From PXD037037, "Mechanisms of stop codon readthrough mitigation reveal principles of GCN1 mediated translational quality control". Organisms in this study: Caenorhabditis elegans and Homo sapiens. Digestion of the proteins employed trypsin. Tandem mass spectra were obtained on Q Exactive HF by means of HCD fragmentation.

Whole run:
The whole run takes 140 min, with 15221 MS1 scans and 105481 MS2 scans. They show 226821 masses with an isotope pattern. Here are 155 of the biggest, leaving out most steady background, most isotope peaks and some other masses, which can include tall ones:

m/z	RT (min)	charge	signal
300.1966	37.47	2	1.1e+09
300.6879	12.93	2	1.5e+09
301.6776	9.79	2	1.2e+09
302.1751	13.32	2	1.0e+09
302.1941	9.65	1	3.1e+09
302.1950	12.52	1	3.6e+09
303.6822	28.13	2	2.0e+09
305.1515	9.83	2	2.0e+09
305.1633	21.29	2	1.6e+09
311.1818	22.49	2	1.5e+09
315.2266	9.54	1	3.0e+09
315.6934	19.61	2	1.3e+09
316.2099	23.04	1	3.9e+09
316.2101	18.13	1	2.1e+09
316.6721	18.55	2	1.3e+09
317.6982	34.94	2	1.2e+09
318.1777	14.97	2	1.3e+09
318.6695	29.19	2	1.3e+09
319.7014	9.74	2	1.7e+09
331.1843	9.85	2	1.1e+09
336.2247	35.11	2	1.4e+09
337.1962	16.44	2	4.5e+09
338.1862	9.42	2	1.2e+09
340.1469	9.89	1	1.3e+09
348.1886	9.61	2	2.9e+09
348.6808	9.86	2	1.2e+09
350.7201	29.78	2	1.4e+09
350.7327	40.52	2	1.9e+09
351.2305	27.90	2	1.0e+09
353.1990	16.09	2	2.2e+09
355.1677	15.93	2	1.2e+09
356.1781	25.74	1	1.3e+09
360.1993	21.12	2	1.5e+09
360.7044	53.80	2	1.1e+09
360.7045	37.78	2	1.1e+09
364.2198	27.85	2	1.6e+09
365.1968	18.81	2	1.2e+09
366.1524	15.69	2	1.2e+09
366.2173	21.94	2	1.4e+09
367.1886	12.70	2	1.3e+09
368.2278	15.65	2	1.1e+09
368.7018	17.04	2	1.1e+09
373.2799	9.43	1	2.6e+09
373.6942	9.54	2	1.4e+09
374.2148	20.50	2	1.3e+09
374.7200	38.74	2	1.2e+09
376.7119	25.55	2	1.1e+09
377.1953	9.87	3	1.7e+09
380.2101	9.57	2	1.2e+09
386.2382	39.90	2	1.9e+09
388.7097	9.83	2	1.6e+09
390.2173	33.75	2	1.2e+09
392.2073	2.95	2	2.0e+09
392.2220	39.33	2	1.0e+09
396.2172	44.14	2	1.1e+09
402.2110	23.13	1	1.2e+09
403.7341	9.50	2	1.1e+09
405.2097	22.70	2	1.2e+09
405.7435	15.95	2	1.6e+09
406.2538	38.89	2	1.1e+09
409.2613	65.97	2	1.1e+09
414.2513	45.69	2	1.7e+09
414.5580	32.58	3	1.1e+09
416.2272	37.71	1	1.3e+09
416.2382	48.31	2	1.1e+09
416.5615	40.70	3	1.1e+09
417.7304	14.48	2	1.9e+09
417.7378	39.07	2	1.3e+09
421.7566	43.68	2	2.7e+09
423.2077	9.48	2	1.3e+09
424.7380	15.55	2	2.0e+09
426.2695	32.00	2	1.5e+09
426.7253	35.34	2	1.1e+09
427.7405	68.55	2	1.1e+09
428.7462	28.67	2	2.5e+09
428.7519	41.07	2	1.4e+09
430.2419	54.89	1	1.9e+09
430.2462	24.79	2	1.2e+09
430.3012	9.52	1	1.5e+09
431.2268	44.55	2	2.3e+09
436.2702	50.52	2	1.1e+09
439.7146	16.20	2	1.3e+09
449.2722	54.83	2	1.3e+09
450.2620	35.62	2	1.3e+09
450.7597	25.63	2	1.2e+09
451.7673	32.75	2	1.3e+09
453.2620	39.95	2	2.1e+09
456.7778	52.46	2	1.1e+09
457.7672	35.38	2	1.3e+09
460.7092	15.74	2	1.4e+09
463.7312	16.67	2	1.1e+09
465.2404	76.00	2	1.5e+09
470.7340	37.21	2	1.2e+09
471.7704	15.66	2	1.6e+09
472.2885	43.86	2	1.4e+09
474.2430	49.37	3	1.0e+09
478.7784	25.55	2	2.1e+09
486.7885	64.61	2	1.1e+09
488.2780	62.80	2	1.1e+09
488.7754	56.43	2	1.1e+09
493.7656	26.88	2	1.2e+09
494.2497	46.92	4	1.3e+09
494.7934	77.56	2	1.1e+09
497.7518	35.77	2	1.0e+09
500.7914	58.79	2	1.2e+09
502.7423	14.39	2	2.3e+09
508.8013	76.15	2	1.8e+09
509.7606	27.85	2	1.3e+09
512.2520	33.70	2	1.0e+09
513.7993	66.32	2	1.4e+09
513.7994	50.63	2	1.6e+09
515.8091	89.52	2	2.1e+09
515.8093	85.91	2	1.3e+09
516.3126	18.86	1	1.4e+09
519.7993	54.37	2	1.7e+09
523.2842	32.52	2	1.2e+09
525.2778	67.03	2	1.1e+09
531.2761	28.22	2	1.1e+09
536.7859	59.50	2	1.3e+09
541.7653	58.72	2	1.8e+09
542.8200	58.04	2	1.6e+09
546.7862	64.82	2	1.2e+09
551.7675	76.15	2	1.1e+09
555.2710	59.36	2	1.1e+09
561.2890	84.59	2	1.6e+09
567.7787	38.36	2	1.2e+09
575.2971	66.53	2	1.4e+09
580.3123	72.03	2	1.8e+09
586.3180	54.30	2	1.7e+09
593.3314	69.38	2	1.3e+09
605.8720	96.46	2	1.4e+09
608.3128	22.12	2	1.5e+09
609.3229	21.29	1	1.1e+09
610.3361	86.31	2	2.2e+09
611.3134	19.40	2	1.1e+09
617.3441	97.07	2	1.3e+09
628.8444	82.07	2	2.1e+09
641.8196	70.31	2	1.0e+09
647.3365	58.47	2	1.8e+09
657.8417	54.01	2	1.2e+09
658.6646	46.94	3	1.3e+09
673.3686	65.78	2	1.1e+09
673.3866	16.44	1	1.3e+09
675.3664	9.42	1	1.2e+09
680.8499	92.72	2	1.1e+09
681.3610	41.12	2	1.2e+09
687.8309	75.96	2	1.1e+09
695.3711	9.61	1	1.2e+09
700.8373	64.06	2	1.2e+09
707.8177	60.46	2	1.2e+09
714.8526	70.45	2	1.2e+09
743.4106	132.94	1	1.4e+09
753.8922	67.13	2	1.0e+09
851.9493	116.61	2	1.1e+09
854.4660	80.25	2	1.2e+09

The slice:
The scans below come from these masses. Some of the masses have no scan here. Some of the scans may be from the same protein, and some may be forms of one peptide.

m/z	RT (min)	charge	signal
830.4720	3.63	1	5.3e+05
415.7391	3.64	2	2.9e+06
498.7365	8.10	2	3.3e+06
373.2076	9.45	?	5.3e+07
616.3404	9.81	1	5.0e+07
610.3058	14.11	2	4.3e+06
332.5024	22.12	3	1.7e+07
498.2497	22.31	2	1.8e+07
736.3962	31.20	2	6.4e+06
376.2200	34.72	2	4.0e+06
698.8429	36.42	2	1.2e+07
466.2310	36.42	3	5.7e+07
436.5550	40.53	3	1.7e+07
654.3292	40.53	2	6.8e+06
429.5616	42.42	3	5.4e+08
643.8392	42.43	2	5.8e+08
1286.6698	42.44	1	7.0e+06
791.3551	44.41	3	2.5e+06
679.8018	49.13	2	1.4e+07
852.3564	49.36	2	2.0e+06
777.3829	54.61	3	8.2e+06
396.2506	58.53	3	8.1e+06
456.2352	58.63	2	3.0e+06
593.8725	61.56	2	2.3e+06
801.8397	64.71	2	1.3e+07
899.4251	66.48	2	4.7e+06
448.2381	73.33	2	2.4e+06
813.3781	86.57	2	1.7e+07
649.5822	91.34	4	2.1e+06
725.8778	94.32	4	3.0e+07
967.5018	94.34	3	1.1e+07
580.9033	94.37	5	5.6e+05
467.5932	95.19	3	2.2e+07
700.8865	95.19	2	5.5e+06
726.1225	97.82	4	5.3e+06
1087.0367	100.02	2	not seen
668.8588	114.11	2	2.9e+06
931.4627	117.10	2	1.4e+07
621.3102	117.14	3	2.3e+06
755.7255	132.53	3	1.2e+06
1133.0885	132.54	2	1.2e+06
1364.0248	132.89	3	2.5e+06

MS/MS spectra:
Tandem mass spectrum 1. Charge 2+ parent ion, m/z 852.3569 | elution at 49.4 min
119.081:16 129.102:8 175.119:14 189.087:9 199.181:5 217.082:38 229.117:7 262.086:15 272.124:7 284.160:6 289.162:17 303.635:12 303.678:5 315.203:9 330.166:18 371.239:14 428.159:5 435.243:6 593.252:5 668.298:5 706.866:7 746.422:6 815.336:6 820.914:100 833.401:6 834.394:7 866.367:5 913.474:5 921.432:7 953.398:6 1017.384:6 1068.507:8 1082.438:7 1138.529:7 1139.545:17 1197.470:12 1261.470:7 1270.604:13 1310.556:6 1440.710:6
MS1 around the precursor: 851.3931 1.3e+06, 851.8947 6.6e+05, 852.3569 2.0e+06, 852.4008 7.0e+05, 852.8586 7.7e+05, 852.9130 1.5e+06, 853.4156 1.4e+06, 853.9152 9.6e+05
Peptide call: SEILDESDM[+15.9949]YTDNR
Posterior probability: 0.99
Peaks accounted for: y1 (175.12), y2 (289.16), y5 (668.30), y6 (815.34), y8 (1017.38), y10 (1261.47), b2 (217.08), b3 (330.17), y7-CH4SO (866.37), y8-CH4SO (953.40), y9-CH4SO (1082.44), y10-CH4SO (1197.47), y11-CH4SO (1310.56), a2 (189.09)

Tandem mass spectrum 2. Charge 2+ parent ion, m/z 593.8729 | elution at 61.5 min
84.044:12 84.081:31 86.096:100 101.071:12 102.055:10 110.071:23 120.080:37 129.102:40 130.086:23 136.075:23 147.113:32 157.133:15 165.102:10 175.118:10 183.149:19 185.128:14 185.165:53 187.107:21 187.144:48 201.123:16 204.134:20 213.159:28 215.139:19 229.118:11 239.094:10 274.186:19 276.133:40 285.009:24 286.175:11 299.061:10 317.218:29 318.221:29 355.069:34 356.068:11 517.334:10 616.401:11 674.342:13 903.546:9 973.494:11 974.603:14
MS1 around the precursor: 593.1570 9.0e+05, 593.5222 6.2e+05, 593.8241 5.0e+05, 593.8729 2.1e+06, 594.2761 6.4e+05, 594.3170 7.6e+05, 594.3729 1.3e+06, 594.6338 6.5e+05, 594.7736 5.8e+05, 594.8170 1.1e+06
Peptide call: VIATK[+58.0055]VLGTVK
Posterior probability: 0.35
Not ruled out: VLATK[+58.0055]VLGTVK (0.35); anything else (0.30)
Fragments explained for the leading candidate: y1 (147.11), y5 (517.33), y6 (616.40), y8 (903.55), b2 (213.16), b5++ (286.18), y1-H2O (129.10), y1-NH3 (130.09), a2 (185.17), imm. K-NH3 (84.08), imm. L/I (86.10)

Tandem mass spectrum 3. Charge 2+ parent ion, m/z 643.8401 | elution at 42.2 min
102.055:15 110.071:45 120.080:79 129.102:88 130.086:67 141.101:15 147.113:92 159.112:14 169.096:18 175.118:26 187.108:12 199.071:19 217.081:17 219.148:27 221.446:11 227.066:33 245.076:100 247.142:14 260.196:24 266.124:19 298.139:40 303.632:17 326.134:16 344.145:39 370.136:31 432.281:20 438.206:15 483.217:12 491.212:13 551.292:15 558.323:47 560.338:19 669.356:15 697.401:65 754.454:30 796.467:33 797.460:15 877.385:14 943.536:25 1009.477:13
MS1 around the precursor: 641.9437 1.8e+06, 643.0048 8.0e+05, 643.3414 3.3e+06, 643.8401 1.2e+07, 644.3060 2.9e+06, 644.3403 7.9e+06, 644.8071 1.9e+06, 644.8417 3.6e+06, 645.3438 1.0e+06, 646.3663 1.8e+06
Peptide call: EDVFVHQTAIK
Posterior probability: 0.99
Peaks accounted for: y1 (147.11), y2 (260.20), y4 (432.28), y5 (560.34), y6 (697.40), y7 (796.47), y8 (943.54), b2 (245.08), b3 (344.15), b4 (491.21), y1-H2O (129.10), y1-NH3 (130.09), b2-H2O (227.07), b3-H2O (326.13), b9-H2O (1009.48), a1 (102.06), a2 (217.08), VF-CO internal (219.15), VF internal (247.14), HQ internal (266.12), HQTA internal (438.21), imm. H (110.07), imm. F (120.08)

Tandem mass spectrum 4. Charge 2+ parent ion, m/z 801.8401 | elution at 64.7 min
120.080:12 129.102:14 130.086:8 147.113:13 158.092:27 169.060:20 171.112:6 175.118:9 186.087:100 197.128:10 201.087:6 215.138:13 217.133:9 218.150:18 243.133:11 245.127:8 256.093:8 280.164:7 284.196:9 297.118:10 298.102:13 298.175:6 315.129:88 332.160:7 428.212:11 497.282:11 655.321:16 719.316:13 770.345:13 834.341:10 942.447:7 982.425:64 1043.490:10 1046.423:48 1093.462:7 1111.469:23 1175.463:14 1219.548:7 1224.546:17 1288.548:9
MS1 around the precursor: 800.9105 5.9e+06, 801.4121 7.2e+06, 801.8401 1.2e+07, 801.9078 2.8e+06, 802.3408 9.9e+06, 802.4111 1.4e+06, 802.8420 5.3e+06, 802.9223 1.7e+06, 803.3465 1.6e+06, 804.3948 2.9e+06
Peptide call: NAEIEPDDYFM[+15.9949]SR
Posterior probability: 0.99
Peaks accounted for: y1 (175.12), y5 (719.32), y6 (834.34), y8 (1046.42), y9 (1175.46), y10 (1288.55), b2 (186.09), b3 (315.13), b4 (428.21), y2-NH3 (245.13), y5-CH4SO (655.32), y6-CH4SO (770.35), y8-CH4SO (982.43), y9-CH4SO (1111.47), y10-CH4SO (1224.55), b2-NH3 (169.06), b3-H2O (297.12), b3-NH3 (298.10), a2 (158.09), AE internal (201.09), EI-CO internal (215.14), EI internal (243.13), imm. F (120.08)

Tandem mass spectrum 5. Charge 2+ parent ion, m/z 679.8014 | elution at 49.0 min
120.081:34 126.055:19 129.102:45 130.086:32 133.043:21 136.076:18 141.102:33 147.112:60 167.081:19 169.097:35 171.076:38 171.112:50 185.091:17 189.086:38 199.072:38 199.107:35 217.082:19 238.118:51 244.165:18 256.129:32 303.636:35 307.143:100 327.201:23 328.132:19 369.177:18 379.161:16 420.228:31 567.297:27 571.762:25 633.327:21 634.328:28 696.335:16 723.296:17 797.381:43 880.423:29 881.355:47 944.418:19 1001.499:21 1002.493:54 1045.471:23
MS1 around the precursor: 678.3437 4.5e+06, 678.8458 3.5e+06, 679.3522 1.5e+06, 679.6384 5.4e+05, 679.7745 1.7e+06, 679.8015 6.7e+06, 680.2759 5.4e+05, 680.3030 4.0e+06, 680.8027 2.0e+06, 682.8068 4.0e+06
Peptide call: ESPTM[+15.9949]TEFLC[+57.0215]K
Posterior probability: 0.99
Peaks accounted for: y1 (147.11), y2 (307.14), y3 (420.23), y4 (567.30), y5 (696.34), y6 (797.38), y7 (944.42), y8 (1045.47), y9++ (571.76), b2 (217.08), y1-H2O (129.10), y1-NH3 (130.09), y7-CH4SO (880.42), b2-H2O (199.07), a2 (189.09), PTM[+15.9949]TEF internal (723.30), imm. F (120.08), imm. C(cam) (133.04)

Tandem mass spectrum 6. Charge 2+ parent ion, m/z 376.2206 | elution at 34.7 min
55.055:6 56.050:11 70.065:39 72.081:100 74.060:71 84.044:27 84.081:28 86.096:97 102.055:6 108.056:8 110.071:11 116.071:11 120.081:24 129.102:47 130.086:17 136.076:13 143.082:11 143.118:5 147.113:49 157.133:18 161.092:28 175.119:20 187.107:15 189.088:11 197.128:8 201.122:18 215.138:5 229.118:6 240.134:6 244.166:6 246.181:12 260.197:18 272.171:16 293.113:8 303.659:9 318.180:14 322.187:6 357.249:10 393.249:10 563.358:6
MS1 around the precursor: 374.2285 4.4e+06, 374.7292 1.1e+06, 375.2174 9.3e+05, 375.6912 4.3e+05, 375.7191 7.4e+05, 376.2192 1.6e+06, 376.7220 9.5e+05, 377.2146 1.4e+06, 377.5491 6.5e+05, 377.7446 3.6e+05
Peptide call: TSGIFVK
Posterior probability: 0.55
Not ruled out: anything else (0.45)
Peaks accounted for: y1 (147.11), y2 (246.18), y3 (393.25), y5 (563.36), b2 (189.09), y1-H2O (129.10), y1-NH3 (130.09), a1 (74.06), a2 (161.09), GIF internal (318.18), imm. V (72.08), imm. K-NH3 (84.08), imm. L/I (86.10), imm. F (120.08)

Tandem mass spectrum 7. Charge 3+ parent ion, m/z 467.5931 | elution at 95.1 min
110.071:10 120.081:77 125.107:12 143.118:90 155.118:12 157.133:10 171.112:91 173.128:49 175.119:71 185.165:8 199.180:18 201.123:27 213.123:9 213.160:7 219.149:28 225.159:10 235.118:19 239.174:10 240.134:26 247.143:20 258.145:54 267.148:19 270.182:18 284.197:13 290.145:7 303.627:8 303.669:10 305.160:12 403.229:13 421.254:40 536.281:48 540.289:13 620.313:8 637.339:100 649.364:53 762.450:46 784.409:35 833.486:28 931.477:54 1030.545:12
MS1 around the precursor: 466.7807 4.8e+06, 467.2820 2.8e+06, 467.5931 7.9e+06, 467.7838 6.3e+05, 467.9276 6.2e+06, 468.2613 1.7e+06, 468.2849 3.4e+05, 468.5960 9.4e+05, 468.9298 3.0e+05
Peptide call: LSGLVFFPHLDR
Posterior probability: 0.99
Peaks accounted for: y1 (175.12), y2 (290.15), y3 (403.23), y4 (540.29), y5 (637.34), y6 (784.41), y7 (931.48), y8 (1030.55), b2 (201.12), b3 (258.15), y5-NH3 (620.31), b3-H2O (240.13), a2 (173.13), GL-CO internal (143.12), GL internal (171.11), LV-CO internal (185.17), LV internal (213.16), VF-CO internal (219.15), PH internal (235.12), VF internal (247.14), GLV internal (270.18), imm. H (110.07), imm. F (120.08)

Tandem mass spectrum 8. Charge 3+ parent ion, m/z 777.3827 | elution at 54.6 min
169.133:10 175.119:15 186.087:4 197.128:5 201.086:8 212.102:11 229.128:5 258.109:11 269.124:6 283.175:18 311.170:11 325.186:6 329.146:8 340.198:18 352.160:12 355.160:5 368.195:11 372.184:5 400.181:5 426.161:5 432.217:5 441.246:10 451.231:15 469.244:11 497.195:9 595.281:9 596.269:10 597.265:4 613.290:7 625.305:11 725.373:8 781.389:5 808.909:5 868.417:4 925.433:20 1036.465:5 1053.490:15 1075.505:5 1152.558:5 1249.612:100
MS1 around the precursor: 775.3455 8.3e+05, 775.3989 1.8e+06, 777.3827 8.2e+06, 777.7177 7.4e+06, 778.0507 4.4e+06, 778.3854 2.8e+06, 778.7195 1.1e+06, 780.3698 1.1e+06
Peptide call: GAEAANVTGPGGVPVQGSK[+58.0055]YAADR
Posterior probability: 0.75
Not ruled out: anything else (0.25)
Peaks accounted for: y1 (175.12), y4 (432.22), y5 (595.28), y6 (781.39), y9 (1053.49), y10 (1152.56), y11 (1249.61), y11++ (625.31), y16++ (808.91), b3 (258.11), b4 (329.15), b5 (400.18), b7 (613.29), b10 (868.42), b11 (925.43), y9-NH3 (1036.47), b6-NH3 (497.20), b7-NH3 (596.27), a5 (372.18), VP-CO internal (169.13), AN internal (186.09), VP internal (197.13), AE internal (201.09), GPG internal (212.10), GPGG internal (269.12), PGGV internal (311.17), PVQ internal (325.19)

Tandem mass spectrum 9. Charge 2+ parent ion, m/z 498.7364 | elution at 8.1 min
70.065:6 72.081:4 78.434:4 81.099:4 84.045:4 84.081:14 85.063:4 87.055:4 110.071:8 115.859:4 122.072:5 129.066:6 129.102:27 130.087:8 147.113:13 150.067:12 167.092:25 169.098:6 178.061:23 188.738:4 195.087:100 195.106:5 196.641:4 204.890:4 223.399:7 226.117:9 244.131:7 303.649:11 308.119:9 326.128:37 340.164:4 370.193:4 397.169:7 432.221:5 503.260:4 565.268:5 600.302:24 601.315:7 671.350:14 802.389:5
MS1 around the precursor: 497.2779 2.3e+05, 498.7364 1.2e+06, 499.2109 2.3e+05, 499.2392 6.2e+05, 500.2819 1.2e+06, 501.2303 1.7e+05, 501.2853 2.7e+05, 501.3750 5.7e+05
Peptide call: GHMAPAGNNK
Posterior probability: 0.99
Peaks accounted for: y1 (147.11), y4 (432.22), y5 (503.26), y6 (600.30), y7 (671.35), y8 (802.39), b2 (195.09), b3 (326.13), b4 (397.17), y1-H2O (129.10), y1-NH3 (130.09), y2-NH3 (244.13), b3-H2O (308.12), a2 (167.09), AG internal (129.07), AP internal (169.10), PAG internal (226.12), PAGN internal (340.16), imm. P (70.07), imm. K-NH3 (84.08), imm. N (87.06), imm. H (110.07)

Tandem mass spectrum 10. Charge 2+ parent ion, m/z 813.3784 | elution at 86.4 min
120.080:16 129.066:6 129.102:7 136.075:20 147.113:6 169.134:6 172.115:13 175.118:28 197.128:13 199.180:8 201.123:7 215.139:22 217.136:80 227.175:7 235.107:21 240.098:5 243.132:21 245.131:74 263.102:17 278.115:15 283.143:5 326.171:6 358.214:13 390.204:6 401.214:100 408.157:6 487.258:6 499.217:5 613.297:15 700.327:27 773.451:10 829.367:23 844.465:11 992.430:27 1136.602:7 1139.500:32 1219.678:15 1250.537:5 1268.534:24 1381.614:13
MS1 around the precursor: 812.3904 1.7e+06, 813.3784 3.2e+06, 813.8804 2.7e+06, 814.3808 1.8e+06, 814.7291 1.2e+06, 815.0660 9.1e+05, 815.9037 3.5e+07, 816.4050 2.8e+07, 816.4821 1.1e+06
Peptide call: MLIEFYESPDPER
Posterior probability: 0.99
Peaks accounted for: y1 (175.12), y3 (401.21), y5 (613.30), y6 (700.33), y7 (829.37), y8 (992.43), y9 (1139.50), y10 (1268.53), y11 (1381.61), b2 (245.13), b3 (358.21), b4 (487.26), y4-NH3 (499.22), y10-H2O (1250.54), a2 (217.14), LI-CO internal (199.18), IE-CO internal (215.14), LI internal (227.18), IE internal (243.13), IEF internal (390.20), imm. F (120.08), imm. Y (136.08)

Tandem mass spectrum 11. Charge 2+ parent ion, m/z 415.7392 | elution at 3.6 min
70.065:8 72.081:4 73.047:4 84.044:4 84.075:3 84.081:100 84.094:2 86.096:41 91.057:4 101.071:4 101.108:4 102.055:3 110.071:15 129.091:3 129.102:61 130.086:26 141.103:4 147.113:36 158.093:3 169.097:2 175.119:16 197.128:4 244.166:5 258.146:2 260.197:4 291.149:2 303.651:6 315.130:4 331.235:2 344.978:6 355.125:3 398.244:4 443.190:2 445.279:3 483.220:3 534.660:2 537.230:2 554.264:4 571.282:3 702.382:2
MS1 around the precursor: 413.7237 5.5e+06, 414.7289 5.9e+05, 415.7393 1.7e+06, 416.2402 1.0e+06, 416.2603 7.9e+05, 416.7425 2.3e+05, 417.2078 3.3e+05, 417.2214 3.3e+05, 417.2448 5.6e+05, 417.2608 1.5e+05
Peptide call: KQENALK
Posterior probability: 0.95
Peaks accounted for: y1 (147.11), y2 (260.20), y3 (331.24), y4 (445.28), y6 (702.38), b5 (571.28), y1-H2O (129.10), y1-NH3 (130.09), b4-NH3 (483.22), b5-NH3 (554.26), a1 (101.11), ENA internal (315.13), QENA internal (443.19), imm. E-H2O (84.04), imm. K-NH3 (84.08), imm. L/I (86.10), imm. Q (101.07), imm. E (102.06)

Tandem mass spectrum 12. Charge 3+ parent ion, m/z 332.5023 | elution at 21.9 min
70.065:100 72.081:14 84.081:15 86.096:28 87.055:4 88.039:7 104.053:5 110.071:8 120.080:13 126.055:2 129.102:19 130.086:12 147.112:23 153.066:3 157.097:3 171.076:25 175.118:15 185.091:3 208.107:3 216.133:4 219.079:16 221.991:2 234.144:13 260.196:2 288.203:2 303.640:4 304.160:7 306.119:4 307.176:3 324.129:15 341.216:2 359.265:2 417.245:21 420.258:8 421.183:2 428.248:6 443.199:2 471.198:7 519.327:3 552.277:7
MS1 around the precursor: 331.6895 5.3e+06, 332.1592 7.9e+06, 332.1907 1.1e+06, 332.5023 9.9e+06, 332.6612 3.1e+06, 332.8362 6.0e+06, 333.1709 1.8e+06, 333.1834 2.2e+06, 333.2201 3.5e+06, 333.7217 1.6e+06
Peptide call: DAHFPPPSK
Posterior probability: 0.99
Peaks accounted for: y1 (147.11), y2 (234.14), y4 (428.25), b3 (324.13), b4 (471.20), y1-H2O (129.10), y1-NH3 (130.09), y2-H2O (216.13), y3-H2O++ (157.10), b3-H2O (306.12), a1 (88.04), PS internal (185.09), imm. P (70.07), imm. K-NH3 (84.08), imm. H (110.07), imm. F (120.08)

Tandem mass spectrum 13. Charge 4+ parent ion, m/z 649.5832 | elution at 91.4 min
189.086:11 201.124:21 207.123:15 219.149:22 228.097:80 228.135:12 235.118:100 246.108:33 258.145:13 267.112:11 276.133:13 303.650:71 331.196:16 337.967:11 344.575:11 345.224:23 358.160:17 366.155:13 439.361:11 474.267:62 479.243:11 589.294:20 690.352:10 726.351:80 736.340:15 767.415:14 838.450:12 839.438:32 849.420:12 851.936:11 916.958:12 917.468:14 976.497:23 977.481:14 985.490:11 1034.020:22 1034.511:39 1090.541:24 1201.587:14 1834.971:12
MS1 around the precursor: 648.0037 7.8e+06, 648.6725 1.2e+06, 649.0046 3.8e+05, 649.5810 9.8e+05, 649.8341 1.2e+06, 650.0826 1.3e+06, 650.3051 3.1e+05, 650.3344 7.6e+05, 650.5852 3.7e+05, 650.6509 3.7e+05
Peptide call: AVSTGLPHMIQELQNHIHDEGLR
Posterior probability: 0.99
Peaks accounted for: y3 (345.22), y4 (474.27), y5 (589.29), y6 (726.35), y7 (839.44), y8 (976.50), y9 (1090.54), y15++ (916.96), y16++ (985.49), y17++ (1034.02), b3 (258.15), STG-H2O internal (228.10), STG internal (246.11), LPHM internal (479.24), PHMIQE internal (736.34)

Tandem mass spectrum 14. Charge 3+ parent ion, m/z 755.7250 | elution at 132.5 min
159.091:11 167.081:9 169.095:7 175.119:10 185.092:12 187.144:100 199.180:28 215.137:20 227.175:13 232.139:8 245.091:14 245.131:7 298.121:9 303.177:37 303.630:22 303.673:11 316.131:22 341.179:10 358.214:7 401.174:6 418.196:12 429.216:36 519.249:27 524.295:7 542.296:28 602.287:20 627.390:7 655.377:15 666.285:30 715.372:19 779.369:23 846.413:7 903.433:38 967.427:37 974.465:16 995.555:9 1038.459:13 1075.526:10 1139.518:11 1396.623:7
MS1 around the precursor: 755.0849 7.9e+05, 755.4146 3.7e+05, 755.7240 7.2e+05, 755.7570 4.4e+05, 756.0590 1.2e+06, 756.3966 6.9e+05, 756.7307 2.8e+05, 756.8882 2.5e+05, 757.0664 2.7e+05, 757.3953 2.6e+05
Peptide call: TLPSMLILSGLTAGMLM[+15.9949]TDAGR
Posterior probability: 0.99
Peaks accounted for: y1 (175.12), y2 (232.14), y3 (303.18), y4 (418.20), y5 (519.25), y6 (666.29), y7 (779.37), y9 (967.43), y10 (1038.46), y11 (1139.52), b2 (215.14), y4-NH3 (401.17), y6-CH4SO (602.29), y7-CH4SO (715.37), y8-CH4SO (846.41), y9-CH4SO (903.43), y10-CH4SO (974.47), b10-H2O (995.56), a2 (187.14), PS-H2O internal (167.08), PS internal (185.09), LI-CO internal (199.18), LI internal (227.18), ML internal (245.13), PSM-H2O internal (298.12), PSM internal (316.13), MLI internal (358.21), LPSM internal (429.22), PSMLI internal (542.30)

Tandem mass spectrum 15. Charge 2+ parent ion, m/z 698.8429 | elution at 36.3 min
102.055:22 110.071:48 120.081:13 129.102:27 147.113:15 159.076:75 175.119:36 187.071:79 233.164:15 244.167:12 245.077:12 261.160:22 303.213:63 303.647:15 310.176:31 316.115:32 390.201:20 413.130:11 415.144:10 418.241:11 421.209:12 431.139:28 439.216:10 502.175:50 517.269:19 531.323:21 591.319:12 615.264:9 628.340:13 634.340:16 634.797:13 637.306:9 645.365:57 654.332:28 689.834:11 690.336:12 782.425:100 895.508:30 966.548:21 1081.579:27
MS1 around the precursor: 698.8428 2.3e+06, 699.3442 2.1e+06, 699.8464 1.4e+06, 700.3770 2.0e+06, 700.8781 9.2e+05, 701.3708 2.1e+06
Peptide call: DAEDALHNLDRK
Posterior probability: 0.99
Peaks accounted for: y1 (147.11), y2 (303.21), y3 (418.24), y4 (531.32), y5 (645.37), y6 (782.43), y7 (895.51), y8 (966.55), y9 (1081.58), b2 (187.07), b3 (316.12), b4 (431.14), b5 (502.18), b6 (615.26), y1-H2O (129.10), y5-NH3 (628.34), b4-H2O (413.13), a2 (159.08), precursor-H2O++ (689.83), precursor-NH3++ (690.34), ED internal (245.08), imm. E (102.06), imm. H (110.07)

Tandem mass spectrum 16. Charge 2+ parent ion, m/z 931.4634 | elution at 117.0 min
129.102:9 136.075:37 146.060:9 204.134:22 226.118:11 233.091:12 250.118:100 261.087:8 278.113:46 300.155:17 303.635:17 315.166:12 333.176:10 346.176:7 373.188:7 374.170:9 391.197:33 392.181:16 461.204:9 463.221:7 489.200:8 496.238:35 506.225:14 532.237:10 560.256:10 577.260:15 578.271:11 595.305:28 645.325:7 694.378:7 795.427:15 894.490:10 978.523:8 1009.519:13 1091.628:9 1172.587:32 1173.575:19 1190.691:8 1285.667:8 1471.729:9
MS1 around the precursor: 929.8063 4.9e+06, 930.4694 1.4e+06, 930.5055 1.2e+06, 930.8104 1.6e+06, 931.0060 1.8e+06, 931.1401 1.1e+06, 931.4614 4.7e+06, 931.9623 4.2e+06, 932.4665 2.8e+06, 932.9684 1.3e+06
Peptide call: NYLDAIYDVTVVYEGK
Posterior probability: 0.99
Peaks accounted for: y2 (204.13), y3 (333.18), y4 (496.24), y5 (595.31), y6 (694.38), y7 (795.43), y8 (894.49), y9 (1009.52), y10 (1172.59), y11 (1285.67), y13 (1471.73), b2 (278.11), b3 (391.20), b4 (506.23), b5 (577.26), y1-H2O (129.10), y3-H2O (315.17), b2-NH3 (261.09), b3-H2O (373.19), b3-NH3 (374.17), b4-NH3 (489.20), a2 (250.12), LDA internal (300.16), YLD internal (392.18), YLDA internal (463.22), imm. Y (136.08)

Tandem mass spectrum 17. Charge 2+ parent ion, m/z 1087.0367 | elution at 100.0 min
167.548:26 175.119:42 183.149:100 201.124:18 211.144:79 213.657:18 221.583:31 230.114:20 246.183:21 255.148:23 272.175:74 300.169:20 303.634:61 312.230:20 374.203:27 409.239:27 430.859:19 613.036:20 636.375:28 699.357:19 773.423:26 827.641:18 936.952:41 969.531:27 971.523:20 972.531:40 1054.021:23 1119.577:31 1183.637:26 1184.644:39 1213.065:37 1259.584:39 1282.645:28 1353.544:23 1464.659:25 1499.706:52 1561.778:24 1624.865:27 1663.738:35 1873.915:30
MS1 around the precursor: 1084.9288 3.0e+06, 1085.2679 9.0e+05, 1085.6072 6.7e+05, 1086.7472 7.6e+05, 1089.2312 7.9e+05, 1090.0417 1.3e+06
Peptide call: WLPLYGC[+57.0215]YFAQHGGIYVK picked at isotope +1
Posterior probability: 0.99
Peaks accounted for: y2 (246.18), y3 (409.24), y6 (636.38), y7 (773.42), y9 (972.53), y10 (1119.58), y11 (1282.65), y13 (1499.71), y16++ (936.95), b2 (300.17), a2 (272.18), PLY internal (374.20)

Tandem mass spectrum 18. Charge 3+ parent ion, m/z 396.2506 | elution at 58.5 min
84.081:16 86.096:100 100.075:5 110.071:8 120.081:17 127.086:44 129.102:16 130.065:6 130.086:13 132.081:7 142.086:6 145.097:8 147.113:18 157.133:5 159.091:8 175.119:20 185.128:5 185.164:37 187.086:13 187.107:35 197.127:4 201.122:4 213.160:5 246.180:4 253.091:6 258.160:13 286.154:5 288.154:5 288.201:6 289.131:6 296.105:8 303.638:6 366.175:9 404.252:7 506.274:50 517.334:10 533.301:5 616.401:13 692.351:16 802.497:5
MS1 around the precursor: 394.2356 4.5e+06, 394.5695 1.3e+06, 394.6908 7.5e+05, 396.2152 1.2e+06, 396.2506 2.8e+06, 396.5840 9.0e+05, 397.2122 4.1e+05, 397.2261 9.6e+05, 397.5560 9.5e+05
Peptide call: VIATK[+58.0055]VLGTVK
Posterior probability: 0.35
Not ruled out: VLATK[+58.0055]VLGTVK (0.35); anything else (0.30)
Fragments explained for the leading candidate: y1 (147.11), y2 (246.18), y4 (404.25), y5 (517.33), y6 (616.40), y7 (802.50), b2 (213.16), y1-H2O (129.10), y1-NH3 (130.09), a2 (185.16), imm. K-NH3 (84.08), imm. L/I (86.10)

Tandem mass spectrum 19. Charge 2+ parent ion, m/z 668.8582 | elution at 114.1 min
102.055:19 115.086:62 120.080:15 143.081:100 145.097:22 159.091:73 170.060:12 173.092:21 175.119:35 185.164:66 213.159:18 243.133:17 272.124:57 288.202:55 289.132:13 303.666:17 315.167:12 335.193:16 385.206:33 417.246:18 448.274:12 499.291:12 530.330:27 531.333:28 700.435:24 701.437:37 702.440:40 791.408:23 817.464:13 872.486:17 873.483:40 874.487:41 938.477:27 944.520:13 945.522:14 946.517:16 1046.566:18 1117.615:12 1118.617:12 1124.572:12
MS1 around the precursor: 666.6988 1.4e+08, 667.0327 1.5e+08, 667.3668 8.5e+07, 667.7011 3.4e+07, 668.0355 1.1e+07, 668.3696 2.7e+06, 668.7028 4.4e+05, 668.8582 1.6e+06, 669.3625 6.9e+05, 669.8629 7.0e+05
Peptide call: LVWFDLDLSTK
Posterior probability: 0.80
Not ruled out: anything else (0.20)
Peaks accounted for: y3 (335.19), y4 (448.27), y7 (791.41), y8 (938.48), y9 (1124.57), b2 (213.16), a2 (185.16), imm. F (120.08), imm. W (159.09)

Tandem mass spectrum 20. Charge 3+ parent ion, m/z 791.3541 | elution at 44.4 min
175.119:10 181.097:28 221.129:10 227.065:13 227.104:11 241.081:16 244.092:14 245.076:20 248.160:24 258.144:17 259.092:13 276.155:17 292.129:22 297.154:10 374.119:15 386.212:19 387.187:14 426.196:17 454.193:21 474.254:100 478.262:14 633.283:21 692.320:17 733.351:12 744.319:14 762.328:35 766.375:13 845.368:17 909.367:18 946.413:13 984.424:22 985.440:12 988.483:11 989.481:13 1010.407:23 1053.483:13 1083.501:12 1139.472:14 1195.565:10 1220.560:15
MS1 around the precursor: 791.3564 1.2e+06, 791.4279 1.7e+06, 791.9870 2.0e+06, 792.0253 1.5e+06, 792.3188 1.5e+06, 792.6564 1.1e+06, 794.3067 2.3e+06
Peptide call: FTM[+15.9949]DC[+57.0215]VAPTIHVYEHHENR
Posterior probability: 0.90
Peaks accounted for: y1 (175.12), y5 (692.32), y7 (984.42), y8 (1083.50), y9 (1220.56), y12++ (766.38), y17-H2O++ (1053.48), a2 (221.13)

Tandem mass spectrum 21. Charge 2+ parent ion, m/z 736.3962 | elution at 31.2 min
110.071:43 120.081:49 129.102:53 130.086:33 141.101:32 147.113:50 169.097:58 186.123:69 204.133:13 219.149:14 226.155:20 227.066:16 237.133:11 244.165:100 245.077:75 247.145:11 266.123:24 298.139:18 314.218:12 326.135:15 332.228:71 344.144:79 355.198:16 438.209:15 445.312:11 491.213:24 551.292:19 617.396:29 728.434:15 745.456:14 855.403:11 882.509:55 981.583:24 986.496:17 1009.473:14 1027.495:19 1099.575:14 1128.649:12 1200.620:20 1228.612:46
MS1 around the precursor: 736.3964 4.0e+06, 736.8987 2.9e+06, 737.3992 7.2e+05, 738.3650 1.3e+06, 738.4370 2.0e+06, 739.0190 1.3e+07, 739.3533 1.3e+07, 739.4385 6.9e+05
Relative to scan 3, this peptide measures about 185.11 Da heavier. Shared peaks include that scan's b2, b3, b4 and y1. Moved by the same mass: that scan's y2 to 445.31 (y3 here), y4 to 617.40 (y5 here), y5 to 745.46 (y6 here), y6 to 882.51 (y7 here), y7 to 981.58 (y8 here).
Peptide call: EDVFVHQTAIK[+57.0215]K
Posterior probability: 0.75
Not ruled out: anything else (0.25)
Peaks accounted for: y1 (147.11), y2 (332.23), y3 (445.31), y5 (617.40), y6 (745.46), y7 (882.51), y8 (981.58), y9 (1128.65), b2 (245.08), b3 (344.14), b4 (491.21), b7 (855.40), y1-H2O (129.10), y1-NH3 (130.09), y2-H2O (314.22), y6-NH3 (728.43), b2-H2O (227.07), b3-H2O (326.14), b9-H2O (1009.47), VF-CO internal (219.15), VH internal (237.13), VF internal (247.15), HQ internal (266.12), HQTA internal (438.21), imm. H (110.07), imm. F (120.08)

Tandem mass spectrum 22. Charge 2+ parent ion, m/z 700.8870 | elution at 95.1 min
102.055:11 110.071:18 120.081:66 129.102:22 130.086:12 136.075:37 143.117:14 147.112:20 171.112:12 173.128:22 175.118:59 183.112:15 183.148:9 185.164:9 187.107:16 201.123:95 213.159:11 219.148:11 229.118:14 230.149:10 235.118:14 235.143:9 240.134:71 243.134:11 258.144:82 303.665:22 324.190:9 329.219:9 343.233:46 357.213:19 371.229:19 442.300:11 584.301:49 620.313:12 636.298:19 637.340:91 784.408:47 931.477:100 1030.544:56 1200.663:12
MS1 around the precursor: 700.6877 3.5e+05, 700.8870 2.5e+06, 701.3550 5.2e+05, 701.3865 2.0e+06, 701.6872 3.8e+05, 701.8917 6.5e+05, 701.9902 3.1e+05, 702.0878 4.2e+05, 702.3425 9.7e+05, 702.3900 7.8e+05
Same neutral mass as scan 7, at another charge and at about the same time. The peaks in common include scan 7's b2, b3, y1, y5, y6, y7 and y8.
Peptide call: LSGLVFFPHLDR
Posterior probability: 0.99
Peaks accounted for: y1 (175.12), y5 (637.34), y6 (784.41), y7 (931.48), y8 (1030.54), b2 (201.12), b3 (258.14), b4 (371.23), y5-NH3 (620.31), b2-H2O (183.11), b3-H2O (240.13), a2 (173.13), a3 (230.15), a4 (343.23), GL-CO internal (143.12), GL internal (171.11), LV-CO internal (185.16), LV internal (213.16), LD internal (229.12), PH internal (235.12), SGLV internal (357.21), imm. H (110.07), imm. F (120.08)

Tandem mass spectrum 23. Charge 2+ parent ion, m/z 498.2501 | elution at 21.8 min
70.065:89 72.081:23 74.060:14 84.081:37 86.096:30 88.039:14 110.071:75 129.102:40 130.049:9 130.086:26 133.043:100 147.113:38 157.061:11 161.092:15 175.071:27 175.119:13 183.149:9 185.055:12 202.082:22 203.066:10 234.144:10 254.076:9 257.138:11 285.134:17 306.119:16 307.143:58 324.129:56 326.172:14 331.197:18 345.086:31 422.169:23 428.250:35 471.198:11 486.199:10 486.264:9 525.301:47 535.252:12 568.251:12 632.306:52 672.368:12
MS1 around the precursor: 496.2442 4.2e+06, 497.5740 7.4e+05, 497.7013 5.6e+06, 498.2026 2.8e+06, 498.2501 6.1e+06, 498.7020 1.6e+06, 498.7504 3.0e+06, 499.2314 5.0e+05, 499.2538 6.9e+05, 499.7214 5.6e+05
The same neutral mass as scan 12, in a different charge state and at about the same time. Shared peaks include scan 12's b3, b4, y1, y2 and y4.
Peptide call: DAHFPPPSK
Posterior probability: 0.99
Peaks accounted for: y1 (147.11), y2 (234.14), y3 (331.20), y4 (428.25), y5 (525.30), y6 (672.37), b3 (324.13), b4 (471.20), b5 (568.25), y1-H2O (129.10), y1-NH3 (130.09), b3-H2O (306.12), a1 (88.04), HF-CO internal (257.14), HF internal (285.13), imm. P (70.07), imm. K-NH3 (84.08), imm. H (110.07)

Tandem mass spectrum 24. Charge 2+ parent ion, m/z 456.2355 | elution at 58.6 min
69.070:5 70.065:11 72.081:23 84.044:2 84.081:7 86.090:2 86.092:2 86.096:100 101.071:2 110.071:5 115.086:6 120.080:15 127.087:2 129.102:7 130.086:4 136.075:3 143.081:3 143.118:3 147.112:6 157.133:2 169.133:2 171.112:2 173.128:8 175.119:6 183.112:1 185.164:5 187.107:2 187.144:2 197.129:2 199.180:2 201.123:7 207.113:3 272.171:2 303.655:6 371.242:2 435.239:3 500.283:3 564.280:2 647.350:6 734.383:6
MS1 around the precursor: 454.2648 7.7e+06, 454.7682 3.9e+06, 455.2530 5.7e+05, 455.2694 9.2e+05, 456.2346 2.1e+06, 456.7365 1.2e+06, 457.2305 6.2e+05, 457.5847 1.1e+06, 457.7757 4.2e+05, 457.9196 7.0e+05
Peptide call: ISFELM[+15.9949]R
Posterior probability: 0.98
Peaks accounted for: y1 (175.12), y3 (435.24), y4 (564.28), b2 (201.12), y3-CH4SO (371.24), y4-CH4SO (500.28), y5-CH4SO (647.35), y6-CH4SO (734.38), b2-H2O (183.11), a2 (173.13), imm. E-H2O (84.04), imm. L/I (86.10), imm. F (120.08)

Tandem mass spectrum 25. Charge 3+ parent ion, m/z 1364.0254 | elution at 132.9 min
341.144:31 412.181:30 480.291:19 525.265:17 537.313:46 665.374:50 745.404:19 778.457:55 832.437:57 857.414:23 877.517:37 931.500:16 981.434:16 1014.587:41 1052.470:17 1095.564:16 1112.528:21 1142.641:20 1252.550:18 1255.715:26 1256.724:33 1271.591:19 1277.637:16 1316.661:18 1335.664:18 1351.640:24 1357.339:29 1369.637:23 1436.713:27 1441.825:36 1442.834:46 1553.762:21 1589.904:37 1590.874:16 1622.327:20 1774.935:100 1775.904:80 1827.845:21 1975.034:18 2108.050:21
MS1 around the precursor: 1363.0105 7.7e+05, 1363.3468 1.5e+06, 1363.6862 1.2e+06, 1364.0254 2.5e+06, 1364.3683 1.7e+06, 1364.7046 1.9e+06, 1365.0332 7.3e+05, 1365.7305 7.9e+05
Peptide call: SSVSTEPLALGAFVVPNEAIGFQPQ[+0.9840]LTEFQVSLQDLEK
Posterior probability: 0.40
Not ruled out: SSVSTEPLALGAFVVPNEAIGFQ[+0.9840]PQLTEFQVSLQDLEK (0.10); SSVSTEPLALGAFVVPN[+0.9840]EAIGFQPQLTEFQVSLQDLEK (0.10); anything else (0.40)
Fragments explained for the leading candidate: y6 (745.40), y7 (832.44), y8 (931.50), y11 (1335.66), y12 (1436.71), y15 (1775.90), y18 (2108.05), y23++ (1316.66), b12-H2O (1095.56), PNE internal (341.14), PNEA internal (412.18), PNEAI internal (525.27)

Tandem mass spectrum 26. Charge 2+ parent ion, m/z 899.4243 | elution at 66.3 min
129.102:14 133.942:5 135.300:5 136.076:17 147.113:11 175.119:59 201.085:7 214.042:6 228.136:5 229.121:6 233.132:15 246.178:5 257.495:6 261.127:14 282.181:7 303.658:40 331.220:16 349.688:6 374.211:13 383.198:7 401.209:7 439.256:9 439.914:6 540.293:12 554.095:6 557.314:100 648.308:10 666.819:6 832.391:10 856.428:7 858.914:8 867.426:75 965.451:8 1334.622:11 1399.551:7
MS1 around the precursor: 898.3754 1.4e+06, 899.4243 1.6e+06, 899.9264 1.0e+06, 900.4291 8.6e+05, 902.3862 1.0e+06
Peptide call: M[+15.9949]LIEFYESPDPERR
Posterior probability: 0.99
Peaks accounted for: y1 (175.12), y2 (331.22), y4 (557.31), y7 (856.43), y10++ (648.31), b2 (261.13), b3 (374.21), y4-NH3 (540.29), b4-CH4SO (439.26), a2 (233.13), precursor-CH4SO++ (867.43), imm. Y (136.08)

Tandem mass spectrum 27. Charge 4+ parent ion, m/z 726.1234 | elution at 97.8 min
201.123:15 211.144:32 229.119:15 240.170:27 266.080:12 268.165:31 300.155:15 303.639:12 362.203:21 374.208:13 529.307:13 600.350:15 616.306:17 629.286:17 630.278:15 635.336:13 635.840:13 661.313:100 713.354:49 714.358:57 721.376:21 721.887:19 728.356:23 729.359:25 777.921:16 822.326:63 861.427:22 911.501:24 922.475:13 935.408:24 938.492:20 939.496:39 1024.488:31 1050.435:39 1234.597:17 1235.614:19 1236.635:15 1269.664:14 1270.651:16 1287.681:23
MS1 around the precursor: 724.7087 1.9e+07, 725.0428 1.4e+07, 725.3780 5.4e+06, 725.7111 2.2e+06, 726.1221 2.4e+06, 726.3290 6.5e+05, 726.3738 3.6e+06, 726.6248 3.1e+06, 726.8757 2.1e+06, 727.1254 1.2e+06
Peptide call: QVASHVGLHSASIPGILALDLC[+57.0215]PSDTN[+0.9840]K
Posterior probability: 0.50
Not ruled out: anything else (0.50)
Peaks accounted for: y7 (822.33), y8 (935.41), y9 (1050.44), b13 (1287.68), b15++ (721.38), b16++ (777.92), b13-H2O (1269.66), b13-NH3 (1270.65), b13-H2O++ (635.34), IPG internal (268.17), ALD internal (300.16), b13-H2O++ M+1 (635.84)

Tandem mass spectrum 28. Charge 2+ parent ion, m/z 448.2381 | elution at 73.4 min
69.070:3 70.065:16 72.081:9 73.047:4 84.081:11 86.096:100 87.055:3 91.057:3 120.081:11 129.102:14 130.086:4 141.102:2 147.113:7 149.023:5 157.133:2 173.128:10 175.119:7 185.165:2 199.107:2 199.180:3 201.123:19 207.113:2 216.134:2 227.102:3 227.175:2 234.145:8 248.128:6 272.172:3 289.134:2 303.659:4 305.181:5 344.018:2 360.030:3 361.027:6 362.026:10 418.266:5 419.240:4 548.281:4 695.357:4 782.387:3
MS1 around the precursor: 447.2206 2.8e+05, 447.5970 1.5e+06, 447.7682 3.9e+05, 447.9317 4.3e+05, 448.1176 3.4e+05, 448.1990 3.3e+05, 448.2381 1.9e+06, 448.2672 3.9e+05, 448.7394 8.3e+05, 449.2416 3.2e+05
Relative to scan 24, this peptide measures about 15.99 Da lighter. The peaks in common include scan 24's b2 and y1. Shifted by that mass: that scan's y3 to 419.24, y4 to 548.28.
Peptide call: ISFELMR
Posterior probability: 0.99
Peaks accounted for: y1 (175.12), y3 (419.24), y4 (548.28), y5 (695.36), y6 (782.39), b2 (201.12), y2-NH3 (289.13), a2 (173.13), imm. L/I (86.10), imm. F (120.08)

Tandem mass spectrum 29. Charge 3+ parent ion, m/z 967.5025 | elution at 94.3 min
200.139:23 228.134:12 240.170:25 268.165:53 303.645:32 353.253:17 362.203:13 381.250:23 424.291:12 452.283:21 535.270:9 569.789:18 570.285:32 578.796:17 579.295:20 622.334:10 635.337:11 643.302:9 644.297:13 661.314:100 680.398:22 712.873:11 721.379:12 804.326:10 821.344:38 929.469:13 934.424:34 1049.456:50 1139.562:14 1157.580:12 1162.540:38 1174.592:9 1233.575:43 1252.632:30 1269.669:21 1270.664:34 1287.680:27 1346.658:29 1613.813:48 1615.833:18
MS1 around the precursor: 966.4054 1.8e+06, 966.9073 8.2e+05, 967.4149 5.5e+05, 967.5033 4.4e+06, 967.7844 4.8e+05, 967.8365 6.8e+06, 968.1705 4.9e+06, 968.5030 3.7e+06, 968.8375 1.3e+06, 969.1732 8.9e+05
Peptide call: QVASHVGLHSASIPGILALDLC[+57.0215]PSDTNK
Posterior probability: 0.90
Peaks accounted for: y3 (362.20), y6 (661.31), y7 (821.34), y8 (934.42), y9 (1049.46), y10 (1162.54), y11 (1233.58), y12 (1346.66), y15 (1613.81), b2 (228.13), b6 (622.33), b12 (1174.59), b13 (1287.68), b15++ (721.38), y6-H2O (643.30), b12-H2O++ (578.80), b13-H2O (1269.67), b13-H2O++ (635.34), a2 (200.14), IPG internal (268.17), IPGI internal (381.25), PGILA internal (452.28), b12-H2O++ M+1 (579.30)

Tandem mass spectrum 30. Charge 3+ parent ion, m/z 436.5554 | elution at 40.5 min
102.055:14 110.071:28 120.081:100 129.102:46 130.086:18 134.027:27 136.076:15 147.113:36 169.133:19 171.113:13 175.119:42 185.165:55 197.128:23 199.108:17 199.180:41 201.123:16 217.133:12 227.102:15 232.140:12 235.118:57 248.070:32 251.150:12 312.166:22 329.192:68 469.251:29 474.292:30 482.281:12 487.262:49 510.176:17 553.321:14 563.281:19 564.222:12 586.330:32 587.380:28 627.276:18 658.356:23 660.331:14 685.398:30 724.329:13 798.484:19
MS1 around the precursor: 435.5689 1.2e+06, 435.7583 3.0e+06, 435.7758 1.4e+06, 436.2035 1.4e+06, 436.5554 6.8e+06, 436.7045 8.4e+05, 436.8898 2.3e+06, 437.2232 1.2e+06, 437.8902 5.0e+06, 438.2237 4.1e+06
Peptide call: DC[+57.0215]PHIVVGTPGR
Posterior probability: 0.99
Peaks accounted for: y1 (175.12), y2 (232.14), y3 (329.19), y5 (487.26), y6 (586.33), y7 (685.40), y8 (798.48), b4 (510.18), y3-NH3 (312.17), y5-H2O (469.25), a2 (248.07), imm. H (110.07)

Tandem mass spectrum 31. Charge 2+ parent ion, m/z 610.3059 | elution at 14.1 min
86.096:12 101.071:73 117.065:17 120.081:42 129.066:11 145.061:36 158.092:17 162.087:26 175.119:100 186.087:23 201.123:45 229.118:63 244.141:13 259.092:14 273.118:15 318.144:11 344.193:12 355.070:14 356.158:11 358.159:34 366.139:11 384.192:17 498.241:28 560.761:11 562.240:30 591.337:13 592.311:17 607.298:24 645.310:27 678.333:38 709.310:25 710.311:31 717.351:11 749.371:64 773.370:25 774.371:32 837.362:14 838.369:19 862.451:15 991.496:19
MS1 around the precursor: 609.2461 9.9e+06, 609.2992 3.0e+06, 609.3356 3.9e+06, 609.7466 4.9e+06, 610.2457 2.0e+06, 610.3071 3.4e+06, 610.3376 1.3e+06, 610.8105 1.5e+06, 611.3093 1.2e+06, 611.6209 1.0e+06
Peptide call: VEEIAASK[+57.0215]C[+57.0215]R
Posterior probability: 0.75
Not ruled out: anything else (0.25)
Peaks accounted for: y1 (175.12), y4 (607.30), y5 (678.33), y6 (749.37), y7 (862.45), y8 (991.50), b2 (229.12), b3 (358.16), y1-NH3 (158.09), a2 (201.12), EE internal (259.09), ASK[+57.0215] internal (344.19), imm. L/I (86.10)

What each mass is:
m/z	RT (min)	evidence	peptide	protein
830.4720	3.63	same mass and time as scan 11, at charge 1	KQENALK	MRPL52
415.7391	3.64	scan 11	KQENALK	MRPL52
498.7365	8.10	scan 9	GHMAPAGNNK	EXOG
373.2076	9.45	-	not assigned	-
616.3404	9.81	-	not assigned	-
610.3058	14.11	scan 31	VEEIAASK[+57.0215]C[+57.0215]R (uncertain)	RPL18A, if the peptide is right
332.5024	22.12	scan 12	DAHFPPPSK	OCIAD2
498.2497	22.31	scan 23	DAHFPPPSK	OCIAD2
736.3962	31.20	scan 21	EDVFVHQTAIK[+57.0215]K (uncertain)	YBX1 (or a close relative), if the peptide is right
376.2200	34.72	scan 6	TSGIFVK (uncertain)	-
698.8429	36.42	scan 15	DAEDALHNLDRK	SRSF10
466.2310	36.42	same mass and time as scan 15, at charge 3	DAEDALHNLDRK	SRSF10
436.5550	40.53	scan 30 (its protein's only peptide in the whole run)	DC[+57.0215]PHIVVGTPGR	hel-1 (rests on one peptide)
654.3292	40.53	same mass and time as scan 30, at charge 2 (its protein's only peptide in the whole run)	DC[+57.0215]PHIVVGTPGR	hel-1 (rests on one peptide)
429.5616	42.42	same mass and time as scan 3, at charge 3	EDVFVHQTAIK	YBX1 (or a close relative)
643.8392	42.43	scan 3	EDVFVHQTAIK	YBX1 (or a close relative)
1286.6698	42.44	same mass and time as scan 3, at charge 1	EDVFVHQTAIK	YBX1 (or a close relative)
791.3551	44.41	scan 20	FTM[+15.9949]DC[+57.0215]VAPTIHVYEHHENR	EMC8
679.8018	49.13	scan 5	ESPTM[+15.9949]TEFLC[+57.0215]K	AGPAT5
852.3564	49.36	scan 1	SEILDESDM[+15.9949]YTDNR	CNNM4
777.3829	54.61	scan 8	GAEAANVTGPGGVPVQGSK[+58.0055]YAADR (uncertain)	YBX1, if the peptide is right
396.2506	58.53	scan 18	VIATK[+58.0055]VLGTVK (only a guess)	YBX1 (or a close relative), if the peptide is right
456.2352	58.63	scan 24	ISFELM[+15.9949]R	STUB1
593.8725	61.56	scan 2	VIATK[+58.0055]VLGTVK (only a guess)	YBX1 (or a close relative), if the peptide is right
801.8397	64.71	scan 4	NAEIEPDDYFM[+15.9949]SR	EXOG
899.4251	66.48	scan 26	M[+15.9949]LIEFYESPDPERR	AGPAT5
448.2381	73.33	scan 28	ISFELMR	STUB1
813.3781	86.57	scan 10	MLIEFYESPDPER	AGPAT5
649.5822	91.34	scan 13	AVSTGLPHMIQELQNHIHDEGLR	CUL2
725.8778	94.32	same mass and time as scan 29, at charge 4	QVASHVGLHSASIPGILALDLC[+57.0215]PSDTNK	PRPF19
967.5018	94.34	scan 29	QVASHVGLHSASIPGILALDLC[+57.0215]PSDTNK	PRPF19
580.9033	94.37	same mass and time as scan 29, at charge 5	QVASHVGLHSASIPGILALDLC[+57.0215]PSDTNK	PRPF19
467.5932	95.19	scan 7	LSGLVFFPHLDR	EXOG
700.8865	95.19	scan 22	LSGLVFFPHLDR	EXOG
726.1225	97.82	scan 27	QVASHVGLHSASIPGILALDLC[+57.0215]PSDTN[+0.9840]K (only a guess)	PRPF19, if the peptide is right
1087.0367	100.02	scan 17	WLPLYGC[+57.0215]YFAQHGGIYVK picked at isotope +1	AGPAT5
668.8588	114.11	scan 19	LVWFDLDLSTK (uncertain)	BOP1, if the peptide is right
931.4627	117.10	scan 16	NYLDAIYDVTVVYEGK	AGPAT5
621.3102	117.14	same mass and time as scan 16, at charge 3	NYLDAIYDVTVVYEGK	AGPAT5
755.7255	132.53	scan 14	TLPSMLILSGLTAGMLM[+15.9949]TDAGR	AGPAT5
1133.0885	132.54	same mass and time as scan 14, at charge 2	TLPSMLILSGLTAGMLM[+15.9949]TDAGR	AGPAT5
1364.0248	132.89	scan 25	SSVSTEPLALGAFVVPNEAIGFQPQ[+0.9840]LTEFQVSLQDLEK (only a guess)	EXOG, if the peptide is right

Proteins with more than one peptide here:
- Scans 4, 7, 9 and 22: 3 peptides of Nuclease EXOG, mitochondrial (EXOG, Q9Y2C4, Homo sapiens). These scans cover residues 139-148, 275-286 and 334-346 of its 368 residues. Scan 25 may belong here too.
- Scans 5, 10, 14, 16, 17 and 26: 6 peptides of 1-acyl-sn-glycerol-3-phosphate acyltransferase epsilon (AGPAT5, Q9NUQ2, Homo sapiens). These scans cover residues 125-142, 220-235, 243-253, 291-304 and 321-342 of its 364 residues.